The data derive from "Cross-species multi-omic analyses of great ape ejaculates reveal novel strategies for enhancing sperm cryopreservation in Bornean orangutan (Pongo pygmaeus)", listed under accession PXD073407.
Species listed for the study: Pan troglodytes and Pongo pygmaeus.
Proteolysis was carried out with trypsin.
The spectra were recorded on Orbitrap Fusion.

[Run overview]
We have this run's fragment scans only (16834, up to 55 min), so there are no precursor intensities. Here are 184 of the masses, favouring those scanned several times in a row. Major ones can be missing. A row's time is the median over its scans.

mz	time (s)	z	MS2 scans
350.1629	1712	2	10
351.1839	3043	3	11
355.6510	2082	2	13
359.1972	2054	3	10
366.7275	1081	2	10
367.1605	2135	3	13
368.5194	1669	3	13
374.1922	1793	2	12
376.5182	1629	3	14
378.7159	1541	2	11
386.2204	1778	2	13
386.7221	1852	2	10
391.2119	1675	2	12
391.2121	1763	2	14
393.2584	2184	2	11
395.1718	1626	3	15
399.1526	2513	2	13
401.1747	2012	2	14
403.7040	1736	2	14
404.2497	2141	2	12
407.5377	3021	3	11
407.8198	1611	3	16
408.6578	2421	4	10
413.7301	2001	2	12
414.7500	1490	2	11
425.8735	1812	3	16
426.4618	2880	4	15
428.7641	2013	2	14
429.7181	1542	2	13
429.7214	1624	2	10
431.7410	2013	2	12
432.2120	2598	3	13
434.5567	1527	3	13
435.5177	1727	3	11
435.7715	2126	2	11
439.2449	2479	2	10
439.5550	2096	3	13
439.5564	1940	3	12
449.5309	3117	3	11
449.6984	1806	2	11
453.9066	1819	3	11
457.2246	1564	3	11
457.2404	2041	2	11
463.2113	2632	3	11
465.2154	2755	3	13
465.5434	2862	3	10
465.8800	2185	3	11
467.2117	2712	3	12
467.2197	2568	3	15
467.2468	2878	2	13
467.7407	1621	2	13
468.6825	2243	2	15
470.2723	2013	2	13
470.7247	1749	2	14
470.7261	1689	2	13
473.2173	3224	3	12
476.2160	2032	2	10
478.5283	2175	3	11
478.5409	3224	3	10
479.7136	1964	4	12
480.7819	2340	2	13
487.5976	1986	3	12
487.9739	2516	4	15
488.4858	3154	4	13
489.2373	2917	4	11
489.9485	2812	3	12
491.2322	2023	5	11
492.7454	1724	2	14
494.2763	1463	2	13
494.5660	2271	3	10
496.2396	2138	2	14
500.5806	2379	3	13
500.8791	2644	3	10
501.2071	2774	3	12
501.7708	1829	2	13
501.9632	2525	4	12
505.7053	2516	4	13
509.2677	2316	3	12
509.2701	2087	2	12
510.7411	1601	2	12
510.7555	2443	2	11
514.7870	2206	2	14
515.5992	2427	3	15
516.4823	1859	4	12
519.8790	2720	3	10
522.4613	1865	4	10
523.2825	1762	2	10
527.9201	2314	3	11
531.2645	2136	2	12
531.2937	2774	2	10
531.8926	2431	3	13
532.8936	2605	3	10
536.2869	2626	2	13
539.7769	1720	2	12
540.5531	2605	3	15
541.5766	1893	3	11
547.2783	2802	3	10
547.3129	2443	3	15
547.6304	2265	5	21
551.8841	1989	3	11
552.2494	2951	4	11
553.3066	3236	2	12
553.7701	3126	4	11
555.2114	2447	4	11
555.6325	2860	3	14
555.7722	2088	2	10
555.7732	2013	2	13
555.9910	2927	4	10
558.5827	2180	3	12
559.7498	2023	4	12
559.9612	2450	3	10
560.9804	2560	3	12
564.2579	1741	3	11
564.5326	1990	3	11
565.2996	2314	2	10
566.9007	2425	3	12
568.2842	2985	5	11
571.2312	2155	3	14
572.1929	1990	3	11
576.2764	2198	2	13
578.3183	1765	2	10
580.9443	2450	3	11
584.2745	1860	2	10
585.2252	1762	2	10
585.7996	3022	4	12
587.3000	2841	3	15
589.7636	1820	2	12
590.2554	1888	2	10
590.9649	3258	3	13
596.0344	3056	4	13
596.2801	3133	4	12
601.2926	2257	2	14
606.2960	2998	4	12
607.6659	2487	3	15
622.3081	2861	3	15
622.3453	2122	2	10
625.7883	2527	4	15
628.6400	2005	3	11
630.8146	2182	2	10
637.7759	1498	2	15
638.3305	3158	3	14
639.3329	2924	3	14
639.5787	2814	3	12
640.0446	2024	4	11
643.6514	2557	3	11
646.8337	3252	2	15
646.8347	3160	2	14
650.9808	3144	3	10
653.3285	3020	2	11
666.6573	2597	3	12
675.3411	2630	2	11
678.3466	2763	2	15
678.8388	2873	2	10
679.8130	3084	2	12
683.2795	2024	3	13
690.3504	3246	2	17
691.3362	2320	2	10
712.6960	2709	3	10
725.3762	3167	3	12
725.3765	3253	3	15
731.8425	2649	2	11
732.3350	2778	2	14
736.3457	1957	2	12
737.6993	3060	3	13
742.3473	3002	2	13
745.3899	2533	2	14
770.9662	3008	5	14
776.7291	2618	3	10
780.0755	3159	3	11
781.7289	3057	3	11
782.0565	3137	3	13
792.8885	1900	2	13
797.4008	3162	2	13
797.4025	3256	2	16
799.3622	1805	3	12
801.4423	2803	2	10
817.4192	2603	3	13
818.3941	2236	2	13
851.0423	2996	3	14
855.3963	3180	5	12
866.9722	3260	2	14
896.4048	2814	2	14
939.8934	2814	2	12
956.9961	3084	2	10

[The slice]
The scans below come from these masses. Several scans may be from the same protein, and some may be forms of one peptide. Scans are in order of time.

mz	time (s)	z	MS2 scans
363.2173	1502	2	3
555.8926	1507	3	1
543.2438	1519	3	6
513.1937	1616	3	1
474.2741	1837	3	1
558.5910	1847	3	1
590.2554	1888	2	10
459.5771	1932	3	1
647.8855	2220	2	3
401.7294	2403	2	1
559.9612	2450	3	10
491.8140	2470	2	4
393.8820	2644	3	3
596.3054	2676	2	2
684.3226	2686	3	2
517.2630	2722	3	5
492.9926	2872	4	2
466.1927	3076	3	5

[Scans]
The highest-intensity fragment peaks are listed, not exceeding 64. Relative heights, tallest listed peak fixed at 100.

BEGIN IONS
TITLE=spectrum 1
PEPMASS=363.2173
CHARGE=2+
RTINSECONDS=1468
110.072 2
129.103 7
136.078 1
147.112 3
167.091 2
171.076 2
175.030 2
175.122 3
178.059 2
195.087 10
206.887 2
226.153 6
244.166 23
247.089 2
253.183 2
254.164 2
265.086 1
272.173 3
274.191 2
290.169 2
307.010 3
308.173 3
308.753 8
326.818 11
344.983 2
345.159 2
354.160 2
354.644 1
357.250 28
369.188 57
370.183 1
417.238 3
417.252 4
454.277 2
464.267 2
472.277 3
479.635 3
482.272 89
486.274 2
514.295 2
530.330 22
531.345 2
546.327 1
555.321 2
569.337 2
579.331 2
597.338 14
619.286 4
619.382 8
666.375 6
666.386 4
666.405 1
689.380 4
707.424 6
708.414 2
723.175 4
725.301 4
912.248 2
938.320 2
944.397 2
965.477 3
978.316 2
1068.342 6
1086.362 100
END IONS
Proposed sequence: QPGAKPK
Estimated probability: 0.40
Next best: something unlisted (0.60)
Fragment ions: y1-H2O 129.103, y1 147.112, y2 244.166, b6^2 290.169, a5 454.277, b5-H2O 464.267, b5 482.272, b6 579.331

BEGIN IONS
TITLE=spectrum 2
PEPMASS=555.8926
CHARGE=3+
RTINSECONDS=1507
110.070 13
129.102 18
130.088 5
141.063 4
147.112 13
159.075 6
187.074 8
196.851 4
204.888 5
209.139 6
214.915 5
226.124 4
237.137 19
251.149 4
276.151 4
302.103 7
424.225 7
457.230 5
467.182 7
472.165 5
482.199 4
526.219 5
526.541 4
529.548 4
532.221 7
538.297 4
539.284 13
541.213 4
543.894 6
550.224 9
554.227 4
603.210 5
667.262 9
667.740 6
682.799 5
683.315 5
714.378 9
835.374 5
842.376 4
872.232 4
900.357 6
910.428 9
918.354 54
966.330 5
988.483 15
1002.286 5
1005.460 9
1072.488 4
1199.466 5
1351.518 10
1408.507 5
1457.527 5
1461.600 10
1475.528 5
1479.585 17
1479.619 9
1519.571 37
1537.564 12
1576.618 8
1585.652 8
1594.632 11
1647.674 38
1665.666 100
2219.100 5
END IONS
Proposed sequence: ADDKETC(+57.02)FAEEGKK and a calcium ion in place of two protons (+37.947 Da), position not fixed by the fragments
Estimated probability: 0.90
Fragment ions: y1-H2O 129.102, y1-NH3 130.088, y1 147.112, a2 159.075, b2 187.074, b3 302.103, y13^3 532.221, p-NH3^3 550.224, y9^2 554.227, b10^2 603.210, b11^2 667.740, y11^2 682.799, y12-H2O 1461.600, y12 1479.619, b13 1519.571, y13-H2O 1576.618, y13 1594.632

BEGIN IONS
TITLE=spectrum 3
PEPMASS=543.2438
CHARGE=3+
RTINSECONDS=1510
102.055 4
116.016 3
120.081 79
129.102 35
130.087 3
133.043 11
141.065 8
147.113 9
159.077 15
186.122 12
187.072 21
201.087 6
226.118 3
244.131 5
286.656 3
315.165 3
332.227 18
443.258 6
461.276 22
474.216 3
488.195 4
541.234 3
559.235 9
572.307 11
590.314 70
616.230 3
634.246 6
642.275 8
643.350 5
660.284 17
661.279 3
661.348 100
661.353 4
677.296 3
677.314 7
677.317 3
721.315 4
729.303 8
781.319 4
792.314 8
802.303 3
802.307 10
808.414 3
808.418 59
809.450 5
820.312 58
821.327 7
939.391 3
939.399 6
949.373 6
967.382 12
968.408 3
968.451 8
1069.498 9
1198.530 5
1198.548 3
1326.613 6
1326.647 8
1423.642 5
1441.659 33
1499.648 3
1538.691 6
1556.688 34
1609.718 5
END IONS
Relative to scan 2, this peptide measures about 37.95 Da lighter. The peaks in common include that scan's b2 and y1. Shifted by that mass: that scan's y12 to 1441.659, y13 to 1556.688.
Proposed sequence: ADDKETC(+57.02)FAEEGKK
Estimated probability: 0.99
Fragment ions: imm. E 102.055, imm. F 120.081, y1-H2O 129.102, y1-NH3 130.087, imm. C(cam) 133.043, y1 147.113, a2 159.077, internal GK 186.122, b2 187.072, internal AE 201.087, internal DK 244.131, y5-H2O^2 286.656, internal EGK 315.165, y3 332.227, y4-H2O 443.258, y4 461.276, internal DKET 474.216, internal DDKE 488.195, b5 559.235, y5-H2O 572.307, y5 590.314, b6-H2O 642.275, b6 660.284, y6 661.353, a7 792.314, b7-H2O 802.303, y7 808.418, b7 820.312, a8 939.391, b8-H2O 949.373, b8 967.382, y8 968.451, y9 1069.498, y10 1198.548, y11 1326.647, y12-H2O 1423.642, y12 1441.659, y13-H2O 1538.691, y13 1556.688

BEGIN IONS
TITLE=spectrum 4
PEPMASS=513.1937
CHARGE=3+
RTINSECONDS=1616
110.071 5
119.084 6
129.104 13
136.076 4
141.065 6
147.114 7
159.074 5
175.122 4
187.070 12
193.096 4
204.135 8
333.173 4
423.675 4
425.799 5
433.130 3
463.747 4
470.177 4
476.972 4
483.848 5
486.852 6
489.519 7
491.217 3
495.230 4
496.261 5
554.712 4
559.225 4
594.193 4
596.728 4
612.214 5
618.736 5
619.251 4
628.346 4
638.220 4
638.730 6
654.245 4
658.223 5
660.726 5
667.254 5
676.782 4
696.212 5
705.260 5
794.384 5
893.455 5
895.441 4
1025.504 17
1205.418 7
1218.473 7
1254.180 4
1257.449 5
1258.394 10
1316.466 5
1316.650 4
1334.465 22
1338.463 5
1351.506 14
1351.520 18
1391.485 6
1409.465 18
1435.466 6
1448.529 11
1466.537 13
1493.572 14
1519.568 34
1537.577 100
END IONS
Compared with scan 2, this peptide measures about 128.10 Da lighter. Recurring here: that scan's b2 and y1. Shifted by that mass, divided by the ion's charge: scan 2's b13 to 1391.485 (b12 here), y11^2 to 618.736 (y10^2 here), y12 to 1351.520 (y11 here), y13 to 1466.537 (y12 here), y13^3 to 489.519 (y12^3 here).
Proposed sequence: ADDKETC(+57.02)FAEEGK plus a calcium ion in place of two protons (+37.947 Da), site not determined
Estimated probability: 0.90
Fragment ions: y1-H2O 129.104, y1 147.114, a2 159.074, b2 187.070, y2 204.135, y3 333.173, y12^3 489.519, b5 559.225, b10-H2O^2 594.193, y10^2 618.736, y11-H2O^2 667.254, b10 1205.418, y10-H2O 1218.473, b11-H2O 1316.466, b11 1334.465, y11 1351.520, b12 1391.485, y12-H2O 1448.529, y12 1466.537, p 1537.577

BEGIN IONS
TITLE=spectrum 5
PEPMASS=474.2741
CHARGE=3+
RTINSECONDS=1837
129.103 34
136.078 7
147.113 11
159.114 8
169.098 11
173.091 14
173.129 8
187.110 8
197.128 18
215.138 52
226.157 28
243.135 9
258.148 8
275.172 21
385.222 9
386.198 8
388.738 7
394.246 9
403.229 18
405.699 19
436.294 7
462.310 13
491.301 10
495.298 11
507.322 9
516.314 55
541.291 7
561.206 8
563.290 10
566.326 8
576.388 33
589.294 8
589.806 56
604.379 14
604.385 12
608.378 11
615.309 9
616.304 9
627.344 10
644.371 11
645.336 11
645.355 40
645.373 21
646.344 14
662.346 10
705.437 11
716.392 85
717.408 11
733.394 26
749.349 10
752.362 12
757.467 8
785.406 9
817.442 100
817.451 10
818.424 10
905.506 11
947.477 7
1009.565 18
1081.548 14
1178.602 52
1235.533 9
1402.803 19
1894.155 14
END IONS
Proposed sequence: PKPAPLTAEIQQK
Estimated probability: 0.99
Fragment ions: y1-H2O 129.103, y1 147.113, internal PA 169.098, internal TA 173.091, internal LT-H2O 197.128, internal LT 215.138, b2 226.157, internal EI 243.135, y2-NH3 258.148, y2 275.172, y3-H2O 385.222, y3-NH3 386.198, b8^2 388.738, b4 394.246, y3 403.229, b5 491.301, y4 516.314, y10-NH3^2 541.291, a6 576.388, b6 604.379, y5-H2O 627.344, y5 645.355, b7 705.437, y6 716.392, y7 817.442, b9 905.506, y9-H2O 1009.565

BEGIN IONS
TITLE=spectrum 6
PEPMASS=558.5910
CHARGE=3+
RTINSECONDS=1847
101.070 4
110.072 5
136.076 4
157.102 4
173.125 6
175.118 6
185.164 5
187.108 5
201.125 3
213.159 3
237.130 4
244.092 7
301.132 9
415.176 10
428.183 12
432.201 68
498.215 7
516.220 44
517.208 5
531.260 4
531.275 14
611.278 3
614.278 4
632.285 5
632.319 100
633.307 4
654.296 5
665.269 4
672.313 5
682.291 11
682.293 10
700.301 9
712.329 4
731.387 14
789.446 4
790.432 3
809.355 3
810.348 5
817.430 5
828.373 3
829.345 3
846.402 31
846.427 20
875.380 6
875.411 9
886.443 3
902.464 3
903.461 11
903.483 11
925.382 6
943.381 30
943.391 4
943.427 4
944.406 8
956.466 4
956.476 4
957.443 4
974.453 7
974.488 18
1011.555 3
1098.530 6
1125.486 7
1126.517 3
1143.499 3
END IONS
Proposed sequence: HYTNPSQDVTVPC(+57.02)R
Estimated probability: 0.99
Fragment ions: imm. Q 101.070, imm. H 110.072, imm. Y 136.076, y1 175.118, internal VT 201.125, internal QD 244.092, b2 301.132, y3-NH3 415.176, y3 432.201, b4-H2O 498.215, b4 516.220, y9^2 531.260, y4 531.275, y5 632.319, a6 672.313, b6-H2O 682.293, b6 700.301, y6 731.387, b7-H2O 810.348, b7 828.373, y7 846.402, b8-H2O 925.382, b8 943.391, y8-H2O 956.466, y8-NH3 957.443, y8 974.488, b10-H2O 1125.486, b10 1143.499

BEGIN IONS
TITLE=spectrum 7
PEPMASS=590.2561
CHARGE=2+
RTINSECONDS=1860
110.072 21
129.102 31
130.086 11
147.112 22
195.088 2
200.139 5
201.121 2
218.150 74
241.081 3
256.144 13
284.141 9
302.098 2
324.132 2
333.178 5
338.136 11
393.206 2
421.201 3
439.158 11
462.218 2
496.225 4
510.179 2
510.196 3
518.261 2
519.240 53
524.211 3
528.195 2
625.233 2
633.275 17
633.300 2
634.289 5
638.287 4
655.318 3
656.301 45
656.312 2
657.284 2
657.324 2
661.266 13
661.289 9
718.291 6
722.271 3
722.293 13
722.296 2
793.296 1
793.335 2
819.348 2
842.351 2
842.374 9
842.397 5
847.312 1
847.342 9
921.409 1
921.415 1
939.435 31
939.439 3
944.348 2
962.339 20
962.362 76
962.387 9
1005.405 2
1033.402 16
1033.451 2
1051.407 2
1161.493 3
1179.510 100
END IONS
Proposed sequence: YSSTSSFSDAK
Estimated probability: 0.90
Fragment ions: y1-H2O 129.102, y1-NH3 130.086, y1 147.112, y2-H2O 200.139, y2-NH3 201.121, y2 218.150, y5^2 284.141, y3 333.178, b3 338.136, a8 819.348, y8 842.397, b8 847.342, b9-H2O 944.348, b9 962.362, a10 1005.405, b10 1033.402, p 1179.510

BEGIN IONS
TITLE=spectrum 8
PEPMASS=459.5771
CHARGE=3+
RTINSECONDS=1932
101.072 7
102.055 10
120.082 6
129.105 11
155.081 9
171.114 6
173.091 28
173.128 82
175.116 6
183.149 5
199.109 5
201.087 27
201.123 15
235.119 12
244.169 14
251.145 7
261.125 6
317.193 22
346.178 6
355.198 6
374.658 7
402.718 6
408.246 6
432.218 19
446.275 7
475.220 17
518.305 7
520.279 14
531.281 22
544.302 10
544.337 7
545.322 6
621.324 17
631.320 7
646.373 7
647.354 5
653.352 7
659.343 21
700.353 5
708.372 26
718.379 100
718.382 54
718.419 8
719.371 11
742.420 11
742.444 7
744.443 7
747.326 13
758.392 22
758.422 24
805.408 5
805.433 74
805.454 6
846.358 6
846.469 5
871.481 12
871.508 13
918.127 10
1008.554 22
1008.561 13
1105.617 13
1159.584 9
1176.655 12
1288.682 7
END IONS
Proposed sequence: AEAPHLVQVDAAR
Estimated probability: 0.99
Fragment ions: imm. Q 101.072, imm. E 102.055, a2 173.091, y1 175.116, b2 201.087, y3 317.193, y4 432.218, y5 531.281, y10-H2O^2 544.302, y12^2 653.352, y6 659.343, b7 718.382, y7 758.422, y8 871.508, y9 1008.561, y10 1105.617, y11 1176.655, y12-NH3 1288.682

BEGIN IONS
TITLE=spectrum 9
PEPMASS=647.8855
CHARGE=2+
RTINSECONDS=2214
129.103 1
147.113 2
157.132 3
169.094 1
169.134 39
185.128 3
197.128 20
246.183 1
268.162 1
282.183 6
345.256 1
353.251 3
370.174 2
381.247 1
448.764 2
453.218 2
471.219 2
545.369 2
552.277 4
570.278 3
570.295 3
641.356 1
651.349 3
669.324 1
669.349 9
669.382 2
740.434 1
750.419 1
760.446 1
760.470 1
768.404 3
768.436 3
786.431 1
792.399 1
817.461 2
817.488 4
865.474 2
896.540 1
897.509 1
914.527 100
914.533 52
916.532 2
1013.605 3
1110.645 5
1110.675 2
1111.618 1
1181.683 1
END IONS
Proposed sequence: LAPVPGSQTVVVK
Estimated probability: 0.99
Fragment ions: y1-H2O 129.103, y1 147.113, a2 157.132, b2 185.128, y2 246.183, b3 282.183, y3 345.256, internal PGSQ 370.174, b4 381.247, y9-H2O^2 448.764, internal PGSQT 471.219, y5 545.369, internal PGSQTV 570.295, b8 750.419, y7 760.446, y8 817.488, y9-NH3 897.509, y9 914.533, y10 1013.605, y11 1110.645, y12 1181.683

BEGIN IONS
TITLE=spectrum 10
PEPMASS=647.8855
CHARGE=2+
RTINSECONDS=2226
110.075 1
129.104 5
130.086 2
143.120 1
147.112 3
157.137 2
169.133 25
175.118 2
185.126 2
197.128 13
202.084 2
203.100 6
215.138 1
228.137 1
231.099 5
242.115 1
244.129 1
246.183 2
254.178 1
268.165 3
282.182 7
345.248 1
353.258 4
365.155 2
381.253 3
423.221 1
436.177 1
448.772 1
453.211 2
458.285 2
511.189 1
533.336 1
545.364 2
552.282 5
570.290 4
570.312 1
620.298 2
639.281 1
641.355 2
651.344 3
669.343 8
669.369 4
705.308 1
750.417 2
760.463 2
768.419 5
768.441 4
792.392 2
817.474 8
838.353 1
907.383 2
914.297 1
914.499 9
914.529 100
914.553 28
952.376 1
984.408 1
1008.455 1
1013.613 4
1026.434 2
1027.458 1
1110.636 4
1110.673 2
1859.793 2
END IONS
Same precursor as scan 9 and at about the same time. Recurring here: that scan's y2, y3, y5, y7, y8, y9, y10 and y11.
Proposed sequence: LAPVPGSQTVVVK
Estimated probability: 0.99
Fragment ions: y1-H2O 129.104, y1-NH3 130.086, y1 147.112, internal PV-CO 169.133, b2 185.126, internal PV 197.128, internal PGS 242.115, y2 246.183, internal APV 268.165, b3 282.182, y3 345.248, b4 381.253, y9-H2O^2 448.772, y5 545.364, internal PGSQTV 570.290, b8 750.417, y7 760.463, y8 817.474, y9 914.529, y10 1013.613, y11 1110.636

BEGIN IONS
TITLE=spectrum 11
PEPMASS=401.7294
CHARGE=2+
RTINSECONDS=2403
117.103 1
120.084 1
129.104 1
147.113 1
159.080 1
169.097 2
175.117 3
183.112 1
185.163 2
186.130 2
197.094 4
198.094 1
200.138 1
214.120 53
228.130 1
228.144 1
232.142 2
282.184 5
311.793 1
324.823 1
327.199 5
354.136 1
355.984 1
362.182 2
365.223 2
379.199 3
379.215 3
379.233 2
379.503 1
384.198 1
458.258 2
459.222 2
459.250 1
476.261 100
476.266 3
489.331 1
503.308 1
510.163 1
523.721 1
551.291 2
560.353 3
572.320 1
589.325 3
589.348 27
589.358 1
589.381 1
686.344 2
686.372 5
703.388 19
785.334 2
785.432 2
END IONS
Proposed sequence: VNLPFGR
Estimated probability: 0.99
Fragment ions: imm. F 120.084, y1 175.117, b2-NH3 197.094, b2 214.120, y2 232.142, b3 327.199, y3-NH3 362.182, y3 379.215, y4 476.261, y5-NH3 572.320, y5 589.348, y6-NH3 686.372, y6 703.388

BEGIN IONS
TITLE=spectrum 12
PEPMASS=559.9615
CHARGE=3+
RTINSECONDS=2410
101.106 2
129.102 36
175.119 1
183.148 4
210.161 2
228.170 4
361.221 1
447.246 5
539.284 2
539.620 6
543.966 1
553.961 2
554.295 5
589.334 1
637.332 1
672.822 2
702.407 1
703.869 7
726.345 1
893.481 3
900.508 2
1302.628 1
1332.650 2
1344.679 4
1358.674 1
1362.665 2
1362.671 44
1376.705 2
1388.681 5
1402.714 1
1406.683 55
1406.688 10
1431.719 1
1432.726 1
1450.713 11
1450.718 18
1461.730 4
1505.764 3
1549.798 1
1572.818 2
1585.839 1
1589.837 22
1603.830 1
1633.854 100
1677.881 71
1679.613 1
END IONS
Proposed sequence: no reliable match

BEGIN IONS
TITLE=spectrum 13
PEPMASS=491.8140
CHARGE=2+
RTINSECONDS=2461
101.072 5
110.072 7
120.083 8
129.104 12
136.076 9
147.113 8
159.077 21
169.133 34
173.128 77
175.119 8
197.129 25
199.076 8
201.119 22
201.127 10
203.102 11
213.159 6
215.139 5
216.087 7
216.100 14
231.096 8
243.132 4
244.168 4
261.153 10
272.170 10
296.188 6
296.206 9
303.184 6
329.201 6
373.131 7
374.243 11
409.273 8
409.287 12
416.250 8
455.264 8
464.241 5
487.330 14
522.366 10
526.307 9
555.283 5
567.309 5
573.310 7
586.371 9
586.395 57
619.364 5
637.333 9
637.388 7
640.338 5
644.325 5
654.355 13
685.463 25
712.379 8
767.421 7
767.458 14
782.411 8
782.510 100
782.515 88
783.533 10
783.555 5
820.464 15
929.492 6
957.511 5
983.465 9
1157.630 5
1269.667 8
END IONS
Proposed sequence: TVPVVLLNK
Estimated probability: 0.99
Fragment ions: y1-H2O 129.104, y1 147.113, a2 173.128, y4^2 244.168, y2 261.153, y3 374.243, y4 487.330, internal PVVLL 522.366, y5 586.395, y6 685.463, y7 782.515

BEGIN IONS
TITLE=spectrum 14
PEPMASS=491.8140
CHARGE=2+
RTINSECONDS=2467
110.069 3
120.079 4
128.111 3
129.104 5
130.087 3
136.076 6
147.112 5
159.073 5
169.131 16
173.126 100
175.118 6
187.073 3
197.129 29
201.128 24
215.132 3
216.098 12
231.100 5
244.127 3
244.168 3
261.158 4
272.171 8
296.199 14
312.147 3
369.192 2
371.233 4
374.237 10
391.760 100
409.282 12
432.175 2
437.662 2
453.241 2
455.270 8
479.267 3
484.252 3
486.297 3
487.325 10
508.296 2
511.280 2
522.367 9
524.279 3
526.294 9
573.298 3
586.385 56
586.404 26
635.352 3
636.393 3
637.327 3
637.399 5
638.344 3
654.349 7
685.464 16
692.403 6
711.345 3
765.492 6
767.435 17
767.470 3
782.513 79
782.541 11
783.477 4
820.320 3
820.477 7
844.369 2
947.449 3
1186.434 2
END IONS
The same precursor as scan 13 and at about the same time. The peaks in common include that scan's y1, y2, y3, y4, y4^2, y5, y6 and y7.
Proposed sequence: TVPVVLLNK
Estimated probability: 0.99
Fragment ions: y1-H2O 129.104, y1-NH3 130.087, y1 147.112, a2 173.126, internal VP 197.129, y2-NH3 244.127, y4^2 244.168, y2 261.158, internal VPV 296.199, y3 374.237, y7^2 391.760, internal PVVL 409.282, y4 487.325, internal PVVLL 522.367, y5 586.385, y6 685.464, y7-NH3 765.492, y7 782.513

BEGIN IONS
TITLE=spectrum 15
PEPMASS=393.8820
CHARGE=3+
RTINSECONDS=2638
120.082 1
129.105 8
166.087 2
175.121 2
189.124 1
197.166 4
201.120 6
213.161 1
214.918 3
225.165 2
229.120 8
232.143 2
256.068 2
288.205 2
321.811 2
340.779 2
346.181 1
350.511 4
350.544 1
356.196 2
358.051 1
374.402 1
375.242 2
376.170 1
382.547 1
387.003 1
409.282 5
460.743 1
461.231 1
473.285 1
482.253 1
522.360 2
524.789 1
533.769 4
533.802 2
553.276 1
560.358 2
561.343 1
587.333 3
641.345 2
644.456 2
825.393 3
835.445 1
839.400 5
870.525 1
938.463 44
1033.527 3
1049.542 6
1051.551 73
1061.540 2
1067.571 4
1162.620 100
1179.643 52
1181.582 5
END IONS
Proposed sequence: no reliable match

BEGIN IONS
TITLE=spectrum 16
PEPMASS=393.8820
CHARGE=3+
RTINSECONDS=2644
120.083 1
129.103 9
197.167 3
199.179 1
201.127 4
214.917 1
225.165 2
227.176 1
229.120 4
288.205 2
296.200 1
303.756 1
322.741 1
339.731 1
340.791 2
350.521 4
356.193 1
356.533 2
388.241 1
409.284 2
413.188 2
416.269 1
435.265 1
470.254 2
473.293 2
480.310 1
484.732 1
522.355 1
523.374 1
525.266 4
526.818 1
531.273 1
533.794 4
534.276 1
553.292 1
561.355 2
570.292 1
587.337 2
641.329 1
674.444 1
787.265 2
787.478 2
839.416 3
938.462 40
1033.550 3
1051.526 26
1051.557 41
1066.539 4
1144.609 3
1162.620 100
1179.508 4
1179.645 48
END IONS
Proposed sequence: none found

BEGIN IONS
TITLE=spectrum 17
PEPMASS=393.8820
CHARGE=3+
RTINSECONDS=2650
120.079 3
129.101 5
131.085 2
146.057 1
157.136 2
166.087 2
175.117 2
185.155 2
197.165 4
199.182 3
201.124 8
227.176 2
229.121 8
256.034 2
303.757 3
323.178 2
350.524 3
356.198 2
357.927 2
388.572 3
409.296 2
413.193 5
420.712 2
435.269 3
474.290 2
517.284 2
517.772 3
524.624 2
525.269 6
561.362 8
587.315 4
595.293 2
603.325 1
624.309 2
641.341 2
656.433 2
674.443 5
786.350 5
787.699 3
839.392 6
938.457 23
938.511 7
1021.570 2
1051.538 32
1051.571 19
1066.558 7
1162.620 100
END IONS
Proposed sequence: none found

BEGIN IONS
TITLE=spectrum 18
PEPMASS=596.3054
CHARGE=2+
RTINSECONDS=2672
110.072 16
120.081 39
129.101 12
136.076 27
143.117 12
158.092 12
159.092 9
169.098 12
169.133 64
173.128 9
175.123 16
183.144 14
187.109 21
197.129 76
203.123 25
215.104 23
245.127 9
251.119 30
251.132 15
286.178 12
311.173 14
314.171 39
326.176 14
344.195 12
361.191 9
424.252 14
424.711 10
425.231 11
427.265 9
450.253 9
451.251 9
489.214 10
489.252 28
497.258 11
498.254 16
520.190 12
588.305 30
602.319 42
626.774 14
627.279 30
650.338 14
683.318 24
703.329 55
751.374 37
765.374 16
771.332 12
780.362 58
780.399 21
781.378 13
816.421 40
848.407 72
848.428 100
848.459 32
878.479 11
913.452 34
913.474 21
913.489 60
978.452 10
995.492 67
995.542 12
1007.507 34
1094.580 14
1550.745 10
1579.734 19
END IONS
Proposed sequence: PVFPTAEQFR
Estimated probability: 0.99
Fragment ions: imm. F 120.081, y1-NH3 158.092, a2 169.133, b2 197.129, b3 344.195, y7^2 424.711, y3 450.253, y8-H2O^2 489.252, y8^2 498.254, y5 650.338, y6 751.374, y7 848.428, y8-NH3 978.452, y8 995.492, y9 1094.580

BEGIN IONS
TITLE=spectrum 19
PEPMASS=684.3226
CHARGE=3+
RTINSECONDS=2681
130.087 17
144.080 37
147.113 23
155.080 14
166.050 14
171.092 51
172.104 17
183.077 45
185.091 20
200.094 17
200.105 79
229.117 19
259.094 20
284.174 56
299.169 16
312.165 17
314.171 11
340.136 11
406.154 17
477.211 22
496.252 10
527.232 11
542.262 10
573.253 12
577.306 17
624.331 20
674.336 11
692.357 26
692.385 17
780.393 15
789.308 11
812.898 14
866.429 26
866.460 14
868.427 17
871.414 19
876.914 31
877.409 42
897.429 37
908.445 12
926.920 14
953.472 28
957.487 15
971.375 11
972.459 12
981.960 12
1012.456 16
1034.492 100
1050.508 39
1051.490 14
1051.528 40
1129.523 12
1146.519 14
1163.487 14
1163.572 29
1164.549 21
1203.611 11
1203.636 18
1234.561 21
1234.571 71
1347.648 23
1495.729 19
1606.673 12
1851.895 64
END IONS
Proposed sequence: AQVEEFLAEHGSEYQSVK
Estimated probability: 0.90
Fragment ions: y1-NH3 130.087, y1 147.113, b2-NH3 183.077, b2 200.105, b3 299.169, internal LAE 314.171, y10-H2O^2 573.253, y5 624.331, y12^2 674.336, b8-NH3 871.414, y15^2 876.914, y15^2+i 877.409, y8 897.429, y17-NH3^2 981.960, y9 1034.492, y10-NH3 1146.519, y11 1234.571, y12 1347.648, y16 1851.895

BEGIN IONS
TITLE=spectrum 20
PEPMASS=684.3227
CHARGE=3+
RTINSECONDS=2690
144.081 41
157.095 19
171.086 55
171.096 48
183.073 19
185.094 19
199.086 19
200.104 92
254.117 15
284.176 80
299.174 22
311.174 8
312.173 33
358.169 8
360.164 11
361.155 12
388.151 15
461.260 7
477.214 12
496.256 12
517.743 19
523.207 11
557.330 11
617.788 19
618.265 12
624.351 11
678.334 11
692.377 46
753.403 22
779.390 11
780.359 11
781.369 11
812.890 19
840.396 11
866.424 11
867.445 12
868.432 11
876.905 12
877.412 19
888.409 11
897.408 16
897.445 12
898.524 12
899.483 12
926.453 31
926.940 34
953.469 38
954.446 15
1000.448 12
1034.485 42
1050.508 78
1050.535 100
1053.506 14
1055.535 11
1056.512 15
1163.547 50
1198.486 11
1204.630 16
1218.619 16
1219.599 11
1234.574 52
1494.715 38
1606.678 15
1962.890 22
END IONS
Same precursor as scan 19 and at about the same time. Shared peaks include that scan's b2, b3, y8, y9, y11 and y15^2.
Proposed sequence: AQVEEFLAEHGSEYQSVK
Estimated probability: 0.90
Fragment ions: b2-NH3 183.073, b2 200.104, b3 299.174, y9^2 517.743, y11^2 617.788, p-H2O^3 678.334, y7 840.396, y15^2 876.905, y15^2+i 877.412, y8 897.445, y16^2 926.453, b9-NH3 1000.448, y9 1034.485, y10 1163.547, y11 1234.574, y13 1494.715, y17-NH3 1962.890

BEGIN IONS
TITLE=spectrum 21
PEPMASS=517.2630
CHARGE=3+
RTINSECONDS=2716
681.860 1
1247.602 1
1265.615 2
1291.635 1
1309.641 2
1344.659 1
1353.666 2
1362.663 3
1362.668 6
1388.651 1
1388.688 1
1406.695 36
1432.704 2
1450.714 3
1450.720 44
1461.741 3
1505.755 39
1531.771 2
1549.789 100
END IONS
Proposed sequence: unassigned

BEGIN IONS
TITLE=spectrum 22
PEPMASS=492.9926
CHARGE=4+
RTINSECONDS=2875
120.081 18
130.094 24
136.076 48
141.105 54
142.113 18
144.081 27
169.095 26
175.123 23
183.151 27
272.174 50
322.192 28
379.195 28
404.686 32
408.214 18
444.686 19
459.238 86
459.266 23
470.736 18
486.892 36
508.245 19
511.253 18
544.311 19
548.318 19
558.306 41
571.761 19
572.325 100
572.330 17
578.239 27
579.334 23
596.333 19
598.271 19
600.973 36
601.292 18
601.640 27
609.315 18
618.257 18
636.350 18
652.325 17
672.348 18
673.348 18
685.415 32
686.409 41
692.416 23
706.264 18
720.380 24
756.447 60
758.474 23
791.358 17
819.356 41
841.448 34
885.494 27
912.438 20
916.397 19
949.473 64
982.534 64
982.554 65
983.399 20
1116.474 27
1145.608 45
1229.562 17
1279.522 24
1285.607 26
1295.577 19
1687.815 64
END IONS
Proposed sequence: APLTGHSC(+57.02)YPEALLHFR
Estimated probability: 0.99
Fragment ions: imm. F 120.081, imm. Y 136.076, a2 141.105, b2 169.095, y2 322.192, y3 459.238, y4 572.330, b11-H2O^2 598.271, y15^3 600.973, y5 685.415, y6 756.447, y7 885.494, y16^2 949.473, y8 982.554, y9 1145.608, y14 1687.815

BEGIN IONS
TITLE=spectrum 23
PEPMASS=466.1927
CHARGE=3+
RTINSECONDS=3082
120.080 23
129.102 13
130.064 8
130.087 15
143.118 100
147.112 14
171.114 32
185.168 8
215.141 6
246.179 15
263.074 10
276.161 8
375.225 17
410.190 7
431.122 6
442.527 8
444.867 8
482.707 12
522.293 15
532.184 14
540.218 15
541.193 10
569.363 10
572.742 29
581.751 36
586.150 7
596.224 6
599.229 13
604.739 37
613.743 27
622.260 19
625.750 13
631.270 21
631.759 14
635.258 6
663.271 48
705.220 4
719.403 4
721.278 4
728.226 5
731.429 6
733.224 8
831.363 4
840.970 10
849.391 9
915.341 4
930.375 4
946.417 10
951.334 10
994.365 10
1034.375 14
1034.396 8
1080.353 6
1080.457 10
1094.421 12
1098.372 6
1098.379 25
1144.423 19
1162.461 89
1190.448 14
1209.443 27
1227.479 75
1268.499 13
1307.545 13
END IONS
Proposed sequence: AVM(+15.99)DDFAAFVEK and a calcium ion in place of two protons (+37.947 Da), position not fixed by the fragments
Estimated probability: 0.90
Fragment ions: imm. F 120.080, y1-H2O 129.102, y1-NH3 130.087, a2 143.118, y1 147.112, b2 171.114, y2 276.161, y3 375.225, p-CH4SO^3 444.867, y8^2 482.707, y4 522.293, y9^2 540.218, b5 586.150, y10-H2O^2 604.739, y10^2 613.743, y11^2 663.271, a6 705.220, b6 733.224, y8-H2O 946.417, y10-NH3 1209.443, y11-H2O 1307.545

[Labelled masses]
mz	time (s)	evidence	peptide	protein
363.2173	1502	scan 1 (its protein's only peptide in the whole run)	QPGAKPK (only a guess)	DOP1A, if the peptide is right (rests on one peptide)
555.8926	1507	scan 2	ADDKETC(+57.02)FAEEGKK plus a calcium ion in place of two protons (+37.947 Da), site not determined	ALB
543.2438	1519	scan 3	ADDKETC(+57.02)FAEEGKK	ALB
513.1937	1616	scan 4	ADDKETC(+57.02)FAEEGK plus a calcium ion in place of two protons (+37.947 Da), site not determined	ALB
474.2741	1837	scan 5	PKPAPLTAEIQQK	CTSC
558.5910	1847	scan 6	HYTNPSQDVTVPC(+57.02)R	IGHA1 isoform 1 (A0A2J8IYE5)
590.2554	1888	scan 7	YSSTSSFSDAK	NOSTRIN
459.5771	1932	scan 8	AEAPHLVQVDAAR	Alpha-L-iduronidase (A0A2J8K710)
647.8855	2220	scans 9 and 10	LAPVPGSQTVVVK	PODXL
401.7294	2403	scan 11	VNLPFGR	ENPP3
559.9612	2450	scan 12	unassigned	-
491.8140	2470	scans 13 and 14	TVPVVLLNK	DPP4
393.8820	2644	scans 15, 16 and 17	unassigned	-
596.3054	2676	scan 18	PVFPTAEQFR	Alpha-L-iduronidase (A0A2J8K710)
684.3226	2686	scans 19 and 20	AQVEEFLAEHGSEYQSVK	PLOD1
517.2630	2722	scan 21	unassigned	-
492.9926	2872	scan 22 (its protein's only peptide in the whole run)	APLTGHSC(+57.02)YPEALLHFR	LGMN (rests on one peptide)
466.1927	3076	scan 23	AVM(+15.99)DDFAAFVEK plus a calcium ion in place of two protons (+37.947 Da), site not determined	ALB

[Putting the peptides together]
- Scans 2, 3, 4 and 23: 3 peptides of Albumin (ALB, H2RBT1). These scans cover residues 570-581 and 585-598 of its 609 residues.
- Scans 8 and 18: 2 peptides of Alpha-L-iduronidase (CK820_G0041097, A0A2J8K710). These scans cover residues 26-38 and 493-502 of its 660 residues.